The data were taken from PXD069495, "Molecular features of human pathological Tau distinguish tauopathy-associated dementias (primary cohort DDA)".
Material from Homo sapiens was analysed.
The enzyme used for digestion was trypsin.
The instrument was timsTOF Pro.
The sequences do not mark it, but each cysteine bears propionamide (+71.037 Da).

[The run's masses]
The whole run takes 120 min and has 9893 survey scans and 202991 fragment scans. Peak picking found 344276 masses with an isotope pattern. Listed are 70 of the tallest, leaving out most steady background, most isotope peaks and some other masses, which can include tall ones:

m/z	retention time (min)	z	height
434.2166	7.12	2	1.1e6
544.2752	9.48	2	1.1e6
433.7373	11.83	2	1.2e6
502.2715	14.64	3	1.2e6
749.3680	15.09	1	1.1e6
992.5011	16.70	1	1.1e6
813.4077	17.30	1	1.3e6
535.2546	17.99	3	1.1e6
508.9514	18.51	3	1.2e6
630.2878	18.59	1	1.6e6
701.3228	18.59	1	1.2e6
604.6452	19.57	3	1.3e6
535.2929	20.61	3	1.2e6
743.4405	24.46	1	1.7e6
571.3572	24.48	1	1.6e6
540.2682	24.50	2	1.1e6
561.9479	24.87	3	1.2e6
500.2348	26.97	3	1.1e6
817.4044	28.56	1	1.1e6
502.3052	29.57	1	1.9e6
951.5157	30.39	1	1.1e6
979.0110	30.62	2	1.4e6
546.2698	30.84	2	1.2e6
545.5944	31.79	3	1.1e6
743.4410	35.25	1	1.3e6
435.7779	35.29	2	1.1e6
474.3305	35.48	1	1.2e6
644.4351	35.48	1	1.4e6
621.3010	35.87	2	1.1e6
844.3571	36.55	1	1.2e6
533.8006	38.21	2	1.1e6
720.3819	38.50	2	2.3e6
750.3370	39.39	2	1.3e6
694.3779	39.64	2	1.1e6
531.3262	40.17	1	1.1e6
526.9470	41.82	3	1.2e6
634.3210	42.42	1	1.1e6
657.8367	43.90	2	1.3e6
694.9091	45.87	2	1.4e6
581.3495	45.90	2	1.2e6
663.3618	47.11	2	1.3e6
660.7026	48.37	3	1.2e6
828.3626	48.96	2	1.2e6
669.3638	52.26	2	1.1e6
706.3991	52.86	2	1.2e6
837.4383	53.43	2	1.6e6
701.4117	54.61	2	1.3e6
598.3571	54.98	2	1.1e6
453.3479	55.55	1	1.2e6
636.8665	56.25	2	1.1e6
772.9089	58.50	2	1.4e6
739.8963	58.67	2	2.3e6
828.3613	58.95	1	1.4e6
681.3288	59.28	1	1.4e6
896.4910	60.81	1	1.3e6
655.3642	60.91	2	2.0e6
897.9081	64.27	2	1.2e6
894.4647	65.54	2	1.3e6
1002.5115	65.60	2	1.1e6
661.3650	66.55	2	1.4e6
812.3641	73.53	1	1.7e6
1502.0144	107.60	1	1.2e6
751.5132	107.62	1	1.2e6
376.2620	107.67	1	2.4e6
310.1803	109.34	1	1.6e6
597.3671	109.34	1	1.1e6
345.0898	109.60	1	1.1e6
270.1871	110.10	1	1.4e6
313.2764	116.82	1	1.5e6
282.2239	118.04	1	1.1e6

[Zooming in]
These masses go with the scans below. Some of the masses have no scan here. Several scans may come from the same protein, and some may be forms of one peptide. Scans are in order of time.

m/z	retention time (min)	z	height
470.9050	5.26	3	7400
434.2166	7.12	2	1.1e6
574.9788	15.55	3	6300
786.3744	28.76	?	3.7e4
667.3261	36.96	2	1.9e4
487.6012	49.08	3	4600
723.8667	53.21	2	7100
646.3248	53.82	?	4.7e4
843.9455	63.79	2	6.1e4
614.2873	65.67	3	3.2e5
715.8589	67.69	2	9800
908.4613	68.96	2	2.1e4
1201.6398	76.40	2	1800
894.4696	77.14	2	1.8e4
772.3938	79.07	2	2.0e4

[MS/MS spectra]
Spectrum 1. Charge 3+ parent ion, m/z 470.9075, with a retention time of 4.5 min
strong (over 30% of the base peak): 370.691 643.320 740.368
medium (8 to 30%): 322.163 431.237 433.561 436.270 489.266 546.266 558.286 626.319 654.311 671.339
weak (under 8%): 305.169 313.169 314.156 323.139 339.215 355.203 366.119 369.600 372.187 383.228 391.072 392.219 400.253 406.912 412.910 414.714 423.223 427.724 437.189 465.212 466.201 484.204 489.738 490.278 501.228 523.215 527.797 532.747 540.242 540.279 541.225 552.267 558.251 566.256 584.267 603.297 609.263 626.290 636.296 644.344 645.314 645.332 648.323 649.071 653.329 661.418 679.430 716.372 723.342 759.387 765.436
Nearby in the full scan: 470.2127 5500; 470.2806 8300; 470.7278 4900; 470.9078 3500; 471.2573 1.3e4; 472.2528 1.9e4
Top hit: QDKEGIPPDQQR, 0.99
Source protein: Ubiquitin-ribosomal protein eS31 fusion protein (RPS27A, P62979) (or a close relative)
Marked peaks: 322.16 [y5++] | 370.69 [y6++] | 372.19 [b3] | 423.22 [internal-IPPD] | 431.24 [y3] | 484.20 [b4-NH3] | 501.23 [b4] | 540.24 [b5-H2O] | 541.23 [b5-NH3] | 546.27 [y4] | 558.25 [b5] | 566.26 [internal-PPDQQ] | 626.29 [y5-NH3] | 643.32 [y5] | 653.33 [b6-H2O] | 654.31 [b6-NH3] | 671.34 [b6] | 723.34 [y6-NH3] | 740.37 [y6]

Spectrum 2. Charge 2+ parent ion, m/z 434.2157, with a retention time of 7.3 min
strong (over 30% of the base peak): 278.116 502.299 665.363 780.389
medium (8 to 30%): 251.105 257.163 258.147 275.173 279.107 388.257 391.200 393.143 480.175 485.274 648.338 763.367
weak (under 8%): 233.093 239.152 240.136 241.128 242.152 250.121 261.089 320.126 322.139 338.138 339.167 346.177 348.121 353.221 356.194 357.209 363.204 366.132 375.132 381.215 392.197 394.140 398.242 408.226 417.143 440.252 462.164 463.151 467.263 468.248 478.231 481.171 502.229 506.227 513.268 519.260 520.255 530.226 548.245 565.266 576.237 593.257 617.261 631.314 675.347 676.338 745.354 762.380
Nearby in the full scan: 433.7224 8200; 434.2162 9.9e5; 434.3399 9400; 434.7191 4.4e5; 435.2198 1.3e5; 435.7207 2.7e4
Top hit: SDYNIQK, 0.99
Source protein: Ubiquitin-ribosomal protein eS31 fusion protein (RPS27A, P62979) (or a close relative)
Marked peaks: 242.15 [internal-IQ] | 250.12 [internal-YN-CO] | 257.16 [y2-H2O] | 258.15 [y2-NH3] | 275.17 [y2] | 278.12 [internal-YN] | 338.14 [a3] | 348.12 [b3-H2O] | 356.19 [internal-NIQ] | 366.13 [b3] | 388.26 [y3] | 391.20 [internal-YNI] | 393.14 [internal-DYN] | 462.16 [b4-H2O] | 463.15 [b4-NH3] | 480.18 [b4] | 485.27 [y4-NH3] | 502.30 [y4] | 506.23 [internal-DYNI] | 519.26 [internal-YNIQ] | 565.27 [a5] | 576.24 [b5-NH3] | 593.26 [b5] | 648.34 [y5-NH3] | 665.36 [y5] | 762.38 [y6-H2O] | 763.37 [y6-NH3] | 780.39 [y6]

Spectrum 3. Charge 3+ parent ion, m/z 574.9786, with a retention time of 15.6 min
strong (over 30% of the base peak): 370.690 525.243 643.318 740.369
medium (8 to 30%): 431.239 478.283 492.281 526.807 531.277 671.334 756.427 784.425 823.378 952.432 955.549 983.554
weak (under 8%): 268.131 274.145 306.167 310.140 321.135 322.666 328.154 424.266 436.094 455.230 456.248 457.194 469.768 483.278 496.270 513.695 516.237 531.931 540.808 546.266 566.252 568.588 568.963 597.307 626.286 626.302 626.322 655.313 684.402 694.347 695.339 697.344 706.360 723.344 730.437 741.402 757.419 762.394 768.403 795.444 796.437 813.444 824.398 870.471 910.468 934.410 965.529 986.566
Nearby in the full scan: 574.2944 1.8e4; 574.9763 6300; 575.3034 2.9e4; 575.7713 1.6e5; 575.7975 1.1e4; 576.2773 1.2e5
Compared with scan 1, this peptide measures about 312.21 Da heavier. Recurring here: that scan's y3, y4, y5, y6 and y6++. Shifted by that mass: scan 1's b3 to 684.40 (b6 here), b4 to 813.44 (b7 here), b5 to 870.47 (b8 here), b6 to 983.55 (b9 here).
Top hit: AKIQDKEGIPPDQQR, 0.99
Source protein: Ubiquitin-ribosomal protein eS31 fusion protein (RPS27A, P62979) (or a close relative)
Marked peaks: 310.14 [internal-PPD] | 370.69 [y6++] | 431.24 [y3] | 483.28 [b9-H2O++] | 492.28 [b9++] | 540.81 [b10++] | 546.27 [y4] | 626.29 [y5-NH3] | 643.32 [y5] | 684.40 [b6] | 697.34 [y12-NH3++] | 723.34 [y6-NH3] | 740.37 [y6] | 762.39 [y13++] | 795.44 [b7-H2O] | 813.44 [b7] | 870.47 [b8] | 910.47 [y8] | 965.53 [b9-H2O] | 983.55 [b9]
Another precursor seems to contribute: TPEEYPESAK, charge 2, m/z 575.77; its peaks: 328.15 [b3] | 457.19 [b4] | 531.28 [y5] | 694.35 [y6] | 952.43 [y8]

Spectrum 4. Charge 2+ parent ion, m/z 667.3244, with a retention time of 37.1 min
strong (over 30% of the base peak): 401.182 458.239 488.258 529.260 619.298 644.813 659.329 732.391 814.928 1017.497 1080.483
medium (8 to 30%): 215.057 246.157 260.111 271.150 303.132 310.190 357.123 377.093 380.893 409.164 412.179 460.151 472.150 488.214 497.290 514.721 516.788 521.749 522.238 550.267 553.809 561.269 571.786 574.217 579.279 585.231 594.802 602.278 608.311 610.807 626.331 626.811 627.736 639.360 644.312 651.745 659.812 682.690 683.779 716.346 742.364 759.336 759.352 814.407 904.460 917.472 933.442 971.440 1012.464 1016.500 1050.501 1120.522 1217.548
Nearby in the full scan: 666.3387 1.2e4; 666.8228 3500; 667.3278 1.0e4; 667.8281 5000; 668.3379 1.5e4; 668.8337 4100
Top hit: (+27.99)-IQMSNLMNQAR, 0.85
Source protein: V-type proton ATPase subunit E 1 (ATP6V1E1, P36543)
Marked peaks: 246.16 [y2] | 401.18 [b3] | 488.21 [b4] | 488.26 [y4] | 585.23 [b5-NH3] | 602.28 [y5-NH3] | 619.30 [y5] | 732.39 [y6] | 933.44 [y8]

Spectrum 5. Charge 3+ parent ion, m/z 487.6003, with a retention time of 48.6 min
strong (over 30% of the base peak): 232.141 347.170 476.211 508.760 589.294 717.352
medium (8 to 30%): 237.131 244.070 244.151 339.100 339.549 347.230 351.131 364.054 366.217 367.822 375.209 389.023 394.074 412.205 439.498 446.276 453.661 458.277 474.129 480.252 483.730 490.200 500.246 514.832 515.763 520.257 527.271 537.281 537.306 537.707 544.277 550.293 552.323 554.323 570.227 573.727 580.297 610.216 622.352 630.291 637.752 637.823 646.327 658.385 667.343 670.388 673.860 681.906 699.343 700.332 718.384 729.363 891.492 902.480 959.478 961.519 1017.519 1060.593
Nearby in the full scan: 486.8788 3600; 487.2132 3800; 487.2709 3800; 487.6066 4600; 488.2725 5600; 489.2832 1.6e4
Top hit: LIFAGK(+114.03)QLEDGR, 0.90
Source protein: Ubiquitin-ribosomal protein eS31 fusion protein (RPS27A, P62979) (or a close relative)
Marked peaks: 232.14 [y2] | 347.17 [y3] | 476.21 [y4] | 480.25 [y7++] | 500.25 [y8-NH3++] | 508.76 [y8++] | 544.28 [y9++] | 589.29 [y5] | 699.34 [y6-H2O] | 700.33 [y6-NH3] | 717.35 [y6] | 959.48 [y7]

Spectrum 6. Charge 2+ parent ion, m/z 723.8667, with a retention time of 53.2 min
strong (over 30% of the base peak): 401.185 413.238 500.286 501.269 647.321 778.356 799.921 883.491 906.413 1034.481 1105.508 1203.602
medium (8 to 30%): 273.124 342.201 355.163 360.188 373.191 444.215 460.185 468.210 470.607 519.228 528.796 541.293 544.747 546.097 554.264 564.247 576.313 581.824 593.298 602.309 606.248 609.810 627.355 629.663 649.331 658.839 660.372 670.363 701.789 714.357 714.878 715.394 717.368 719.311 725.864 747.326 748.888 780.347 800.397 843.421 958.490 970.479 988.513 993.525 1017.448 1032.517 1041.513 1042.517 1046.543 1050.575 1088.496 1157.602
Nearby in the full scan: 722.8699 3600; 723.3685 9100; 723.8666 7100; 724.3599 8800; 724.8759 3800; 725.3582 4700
Top hit: DLIAQQMM(+15.99)PEVR, 0.98
Source protein: V-type proton ATPase subunit E 1 (ATP6V1E1, P36543)
Marked peaks: 342.20 [b3] | 413.24 [b4] | 500.29 [y4] | 541.29 [b5] | 544.75 [y9-NH3++] | 609.81 [y10++] | 647.32 [y5] | 714.36 [y6-CH4SO] | 778.36 [y6] | 800.40 [b7] | 906.41 [y7] | 970.48 [y8-CH4SO] | 1017.45 [y8-NH3] | 1034.48 [y8] | 1041.51 [y9-CH4SO] | 1088.50 [y9-NH3] | 1105.51 [y9]

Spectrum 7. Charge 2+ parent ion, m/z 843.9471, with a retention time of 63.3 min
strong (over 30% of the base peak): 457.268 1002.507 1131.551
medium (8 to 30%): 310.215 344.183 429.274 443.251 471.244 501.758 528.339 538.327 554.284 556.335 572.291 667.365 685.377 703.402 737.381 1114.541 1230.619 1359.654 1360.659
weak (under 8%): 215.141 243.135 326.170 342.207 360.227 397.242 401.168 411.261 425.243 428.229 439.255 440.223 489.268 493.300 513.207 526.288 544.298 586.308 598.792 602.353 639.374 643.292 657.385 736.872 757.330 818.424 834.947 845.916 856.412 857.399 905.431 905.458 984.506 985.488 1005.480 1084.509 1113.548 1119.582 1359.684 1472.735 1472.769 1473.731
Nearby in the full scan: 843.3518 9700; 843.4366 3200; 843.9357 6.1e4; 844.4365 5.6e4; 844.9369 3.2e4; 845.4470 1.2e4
Top hit: ITLEVEPSDTIENVK, 0.99
Source protein: Ubiquitin-ribosomal protein eS31 fusion protein (RPS27A, P62979) (or a close relative)
Marked peaks: 215.14 [b2] | 243.14 [internal-LE] | 310.22 [b3-H2O] | 326.17 [internal-VEP] | 344.18 [internal-TLE] | 360.23 [y3] | 401.17 [internal-PSDT] | 429.27 [a4] | 439.26 [b4-H2O] | 443.25 [internal-TLEV] | 457.27 [b4] | 471.24 [internal-LEVE] | 489.27 [y4] | 501.76 [y9++] | 528.34 [a5] | 538.33 [b5-H2O] | 556.34 [b5] | 602.35 [y5] | 643.29 [internal-PSDTIE] | 657.39 [a6] | 667.37 [b6-H2O] | 685.38 [b6] | 703.40 [y6] | 736.87 [y13++] | 818.42 [y7] | 834.95 [parent-H2O++] | 905.46 [y8] | 984.51 [b9] | 985.49 [y9-NH3] | 1002.51 [y9] | 1113.55 [y10-H2O] | 1114.54 [y10-NH3] | 1131.55 [y10] | 1230.62 [y11] | 1359.65 [y12] | 1360.66 [y12 13C] | 1472.74 [y13] | 1473.73 [y13 13C]

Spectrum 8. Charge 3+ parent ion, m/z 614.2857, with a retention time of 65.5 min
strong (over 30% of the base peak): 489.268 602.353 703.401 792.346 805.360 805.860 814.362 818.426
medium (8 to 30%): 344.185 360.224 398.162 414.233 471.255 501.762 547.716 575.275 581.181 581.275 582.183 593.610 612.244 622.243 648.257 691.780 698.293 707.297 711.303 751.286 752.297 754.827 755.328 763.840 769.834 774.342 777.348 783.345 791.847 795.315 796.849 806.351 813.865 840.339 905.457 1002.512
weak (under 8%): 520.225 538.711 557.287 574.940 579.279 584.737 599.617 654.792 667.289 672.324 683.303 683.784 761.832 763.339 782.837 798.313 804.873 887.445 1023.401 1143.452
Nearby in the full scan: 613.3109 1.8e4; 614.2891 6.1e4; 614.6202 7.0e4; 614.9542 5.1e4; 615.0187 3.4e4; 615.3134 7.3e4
Against scan 7, this peptide measures about 153.96 Da heavier. The peaks in common include that scan's y3, y4, y5, y6, y7, y8, y9 and y9++. Moved by the same mass, divided by the ion's charge: that scan's y13++ to 813.87 (y14++ here).
Top hit: TITLEVEPSDTIENVK + an iron(III) ion in place of three protons (+52.911 Da) (site open), 0.90
Source protein: Ubiquitin-ribosomal protein eS31 fusion protein (RPS27A, P62979) (or a close relative)
Marked peaks: 344.19 [internal-TIE] | 360.22 [y3] | 471.26 [y4-H2O] | 489.27 [y4] | 501.76 [y9++] | 602.35 [y5] | 703.40 [y6] | 754.83 [y13-NH3++] | 755.33 [y13-NH3++ 13C] | 763.34 [y13++] | 805.36 [y14-NH3++] | 805.86 [y14-NH3++ 13C] | 813.87 [y14++] | 818.43 [y7] | 887.45 [y8-H2O] | 905.46 [y8] | 1002.51 [y9]

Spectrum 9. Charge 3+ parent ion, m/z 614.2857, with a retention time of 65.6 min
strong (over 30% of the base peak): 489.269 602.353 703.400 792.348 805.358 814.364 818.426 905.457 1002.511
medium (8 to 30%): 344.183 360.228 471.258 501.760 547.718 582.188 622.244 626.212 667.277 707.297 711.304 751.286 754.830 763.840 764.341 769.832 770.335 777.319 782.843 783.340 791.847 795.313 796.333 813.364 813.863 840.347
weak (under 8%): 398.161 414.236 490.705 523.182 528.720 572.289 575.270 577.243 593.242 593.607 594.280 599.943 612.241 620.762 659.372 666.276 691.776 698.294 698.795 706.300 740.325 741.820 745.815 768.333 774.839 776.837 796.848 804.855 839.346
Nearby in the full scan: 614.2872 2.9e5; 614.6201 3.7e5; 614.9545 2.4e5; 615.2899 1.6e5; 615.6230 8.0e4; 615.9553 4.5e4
Same precursor as scan 8 and at about the same time. A modification may sit on another residue here, which would move the fragments between the two sites. The peaks in common include that scan's y4, y5, y6, y7, y8, y9, y9++ and y14++.
Top hit: TITLEVEPSDTIENVK, carrying an iron(III) ion in place of three protons (+52.911 Da) at an undetermined site, 0.90
Source protein: Ubiquitin-ribosomal protein eS31 fusion protein (RPS27A, P62979) (or a close relative)
Marked peaks: 344.18 [internal-TLE] | 360.23 [y3] | 471.26 [y4-H2O] | 489.27 [y4] | 501.76 [y9++] | 602.35 [y5] | 703.40 [y6] | 754.83 [y13-NH3++] | 804.86 [y14-H2O++] | 805.36 [y14-NH3++] | 813.86 [y14++] | 818.43 [y7] | 839.35 [b7] | 905.46 [y8] | 1002.51 [y9]

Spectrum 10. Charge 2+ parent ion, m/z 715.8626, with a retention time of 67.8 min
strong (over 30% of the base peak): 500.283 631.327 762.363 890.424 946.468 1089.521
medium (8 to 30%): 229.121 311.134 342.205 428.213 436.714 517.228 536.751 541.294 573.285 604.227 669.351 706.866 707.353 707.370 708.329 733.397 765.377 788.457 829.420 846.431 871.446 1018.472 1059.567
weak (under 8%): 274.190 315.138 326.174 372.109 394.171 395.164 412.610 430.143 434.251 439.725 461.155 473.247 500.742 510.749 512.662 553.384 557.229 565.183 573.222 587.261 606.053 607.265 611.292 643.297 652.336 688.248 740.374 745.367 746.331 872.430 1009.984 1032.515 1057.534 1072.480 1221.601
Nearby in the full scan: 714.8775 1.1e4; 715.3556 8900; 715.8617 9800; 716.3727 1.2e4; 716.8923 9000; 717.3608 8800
Against scan 6, this peptide measures about 16.01 Da lighter. Shared peaks include scan 6's b3, b5 and y4. Moved by the same mass: that scan's y5 to 631.33, y6 to 762.36, y7 to 890.42, y8 to 1018.47, y9 to 1089.52.
Top hit: DLIAQQMMPEVR, 0.99
Source protein: V-type proton ATPase subunit E 1 (ATP6V1E1, P36543)
Marked peaks: 229.12 [b2] | 274.19 [y2] | 326.17 [internal-PEV] | 342.21 [b3] | 436.71 [y7-H2O++] | 500.28 [y4] | 500.74 [y8-H2O++] | 536.75 [y9-NH3++] | 541.29 [b5] | 631.33 [y5] | 652.34 [b6-NH3] | 669.35 [b6] | 706.87 [parent-H2O++] | 707.35 [parent-NH3++] | 707.37 [parent-H2O++ 13C] | 762.36 [y6] | 890.42 [y7] | 1018.47 [y8] | 1072.48 [y9-NH3] | 1089.52 [y9]

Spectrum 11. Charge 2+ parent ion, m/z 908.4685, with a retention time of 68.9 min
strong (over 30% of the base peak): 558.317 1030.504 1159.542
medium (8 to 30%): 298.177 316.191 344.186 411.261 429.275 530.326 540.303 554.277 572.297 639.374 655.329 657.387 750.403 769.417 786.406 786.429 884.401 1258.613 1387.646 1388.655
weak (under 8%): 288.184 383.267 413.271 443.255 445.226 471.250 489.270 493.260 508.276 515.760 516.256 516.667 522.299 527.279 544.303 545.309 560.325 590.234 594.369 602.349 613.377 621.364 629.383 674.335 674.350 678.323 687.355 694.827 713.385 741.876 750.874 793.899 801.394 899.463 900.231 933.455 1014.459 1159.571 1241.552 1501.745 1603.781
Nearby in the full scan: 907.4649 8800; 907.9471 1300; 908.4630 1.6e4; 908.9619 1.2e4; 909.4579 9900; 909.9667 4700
Top hit: TITLEVEPSDT(+27.99)IENVK, 0.45; or TITLEVEPS(+27.99)DTIENVK, 0.40
These differ only in where the modification sits.
Source protein: Ubiquitin-ribosomal protein eS31 fusion protein (RPS27A, P62979) (or a close relative)
Marked peaks, taking the likeliest candidate: 298.18 [b3-H2O] | 316.19 [b3] | 411.26 [b4-H2O] | 429.28 [b4] | 443.26 [internal-TLEV] | 471.25 [y4-H2O] | 489.27 [y4] | 515.76 [y9++] | 540.30 [b5-H2O] | 558.32 [b5] | 602.35 [y5] | 639.37 [b6-H2O] | 657.39 [b6] | 713.39 [y6-H2O] | 741.88 [y13-H2O++] | 750.87 [y13++] | 786.43 [b7] | 801.39 [y14++] | 899.46 [parent-H2O++] | 933.46 [y8] | 1030.50 [y9] | 1159.54 [y10] | 1258.61 [y11] | 1387.65 [y12] | 1388.66 [y12 13C]

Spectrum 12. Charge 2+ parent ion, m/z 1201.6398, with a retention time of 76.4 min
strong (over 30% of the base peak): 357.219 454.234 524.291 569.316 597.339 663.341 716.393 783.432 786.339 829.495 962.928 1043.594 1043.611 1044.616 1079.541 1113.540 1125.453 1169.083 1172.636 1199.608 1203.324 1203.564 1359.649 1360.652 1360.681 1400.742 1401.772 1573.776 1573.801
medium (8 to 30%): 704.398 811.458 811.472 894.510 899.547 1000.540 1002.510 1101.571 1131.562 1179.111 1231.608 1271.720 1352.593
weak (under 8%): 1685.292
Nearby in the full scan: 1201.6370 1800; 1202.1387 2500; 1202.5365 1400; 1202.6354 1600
Top hit: TLTGK(+114.03)TITLEVEPSDTIENVK, 0.35
Source protein: Ubiquitin-ribosomal protein eS31 fusion protein (RPS27A, P62979) (or a close relative), if the peptide is right
Marked peaks: 716.39 [b6] | 811.46 [b7-H2O] | 1002.51 [y9] | 1043.59 [b9] | 1113.54 [y10-H2O] | 1131.56 [y10] | 1172.64 [b10] | 1271.72 [b11] | 1359.65 [y12] | 1360.65 [y12 13C] | 1400.74 [b12] | 1573.80 [y14]

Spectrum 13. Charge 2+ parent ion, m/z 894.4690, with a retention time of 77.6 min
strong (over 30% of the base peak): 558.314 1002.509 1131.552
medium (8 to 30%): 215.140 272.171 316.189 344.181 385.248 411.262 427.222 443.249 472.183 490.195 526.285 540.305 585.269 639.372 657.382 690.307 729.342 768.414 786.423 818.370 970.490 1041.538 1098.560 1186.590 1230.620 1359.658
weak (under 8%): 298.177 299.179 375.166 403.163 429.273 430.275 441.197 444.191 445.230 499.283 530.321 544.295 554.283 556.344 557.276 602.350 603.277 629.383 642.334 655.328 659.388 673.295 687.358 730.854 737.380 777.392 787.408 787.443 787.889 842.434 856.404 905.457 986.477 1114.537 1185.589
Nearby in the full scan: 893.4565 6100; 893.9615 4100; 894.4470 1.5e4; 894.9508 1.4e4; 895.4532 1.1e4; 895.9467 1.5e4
Compared with scan 8, this peptide measures about 52.91 Da lighter. Recurring here: that scan's y5, y8 and y9. Moved by the same mass, divided by the ion's charge: scan 8's y14++ to 787.41.
Top hit: TITLEVEPSDTIENVK, 0.99
Source protein: Ubiquitin-ribosomal protein eS31 fusion protein (RPS27A, P62979) (or a close relative)
Marked peaks: 215.14 [b2] | 298.18 [b3-H2O] | 316.19 [b3] | 344.18 [internal-TLE] | 411.26 [b4-H2O] | 429.27 [b4] | 443.25 [internal-TLEV] | 530.32 [a5] | 540.31 [b5-H2O] | 557.28 [y10-H2O++] | 558.31 [b5] | 602.35 [y5] | 629.38 [a6] | 639.37 [b6-H2O] | 657.38 [b6] | 768.41 [b7-H2O] | 786.42 [b7] | 787.41 [y14++] | 905.46 [y8] | 1002.51 [y9] | 1131.55 [y10] | 1186.59 [b11] | 1230.62 [y11] | 1359.66 [y12]

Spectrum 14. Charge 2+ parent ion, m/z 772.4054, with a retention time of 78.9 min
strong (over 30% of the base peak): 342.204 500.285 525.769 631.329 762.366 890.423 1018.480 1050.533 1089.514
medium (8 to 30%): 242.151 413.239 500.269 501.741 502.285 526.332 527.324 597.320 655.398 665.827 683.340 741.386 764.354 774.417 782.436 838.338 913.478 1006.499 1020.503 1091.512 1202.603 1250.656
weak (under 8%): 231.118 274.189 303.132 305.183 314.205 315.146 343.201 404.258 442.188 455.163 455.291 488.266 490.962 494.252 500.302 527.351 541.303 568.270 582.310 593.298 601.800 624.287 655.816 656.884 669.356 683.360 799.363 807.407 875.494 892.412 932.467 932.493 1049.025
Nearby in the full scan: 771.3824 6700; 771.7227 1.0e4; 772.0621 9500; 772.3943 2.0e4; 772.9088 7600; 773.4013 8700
Compared with scan 10, this peptide measures about 113.09 Da heavier. Recurring here: scan 10's y2, y4, y5, y6, y7, y8 and y9. Shifted by that mass: that scan's b2 to 342.20 (b3 here), b3 to 455.29 (b4 here), b6 to 782.44 (b7 here).
Top hit: LDLIAQQMMPEVR, 0.99
Source protein: V-type proton ATPase subunit E 1 (ATP6V1E1, P36543)
Marked peaks: 274.19 [y2] | 314.21 [a3] | 342.20 [b3] | 413.24 [internal-DLIA] | 455.29 [b4] | 500.29 [y4] | 526.33 [b5] | 593.30 [y10-NH3++] | 601.80 [y10++] | 631.33 [y5] | 762.37 [y6] | 782.44 [b7] | 890.42 [y7] | 913.48 [b8] | 1018.48 [y8] | 1089.51 [y9] | 1202.60 [y10]

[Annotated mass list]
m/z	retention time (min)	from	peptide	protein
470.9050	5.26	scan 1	QDKEGIPPDQQR	RPS27A (or a close relative)
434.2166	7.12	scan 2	SDYNIQK	RPS27A (or a close relative)
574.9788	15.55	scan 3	AKIQDKEGIPPDQQR	RPS27A (or a close relative)
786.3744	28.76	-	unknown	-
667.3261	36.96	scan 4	(+27.99)-IQMSNLMNQAR	ATP6V1E1
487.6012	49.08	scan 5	LIFAGK(+114.03)QLEDGR	RPS27A (or a close relative)
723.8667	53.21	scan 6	DLIAQQMM(+15.99)PEVR	ATP6V1E1
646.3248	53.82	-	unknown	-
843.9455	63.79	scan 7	ITLEVEPSDTIENVK	RPS27A (or a close relative)
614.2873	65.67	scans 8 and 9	TITLEVEPSDTIENVK + an iron(III) ion in place of three protons (+52.911 Da) (site open)	RPS27A (or a close relative)
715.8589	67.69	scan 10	DLIAQQMMPEVR	ATP6V1E1
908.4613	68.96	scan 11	TITLEVEPSDT(+27.99)IENVK (site uncertain)	RPS27A (or a close relative)
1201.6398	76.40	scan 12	TLTGK(+114.03)TITLEVEPSDTIENVK (only a guess)	RPS27A (or a close relative), if the peptide is right
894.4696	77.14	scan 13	TITLEVEPSDTIENVK	RPS27A (or a close relative)
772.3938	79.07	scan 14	LDLIAQQMMPEVR	ATP6V1E1

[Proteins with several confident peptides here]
- Scans 1, 2, 3, 5, 7, 8, 9, 11 and 13: 6 peptides of Ubiquitin-ribosomal protein eS31 fusion protein (RPS27A, P62979). These scans cover residues 12-54 and 57-63 of its 156 residues. Each could also come from a close relative. Scan 12 may belong here too.
- Scans 4, 6, 10 and 14: 3 peptides of V-type proton ATPase subunit E 1 (ATP6V1E1, P36543). These scans cover residues 70-80 and 200-212 of its 226 residues.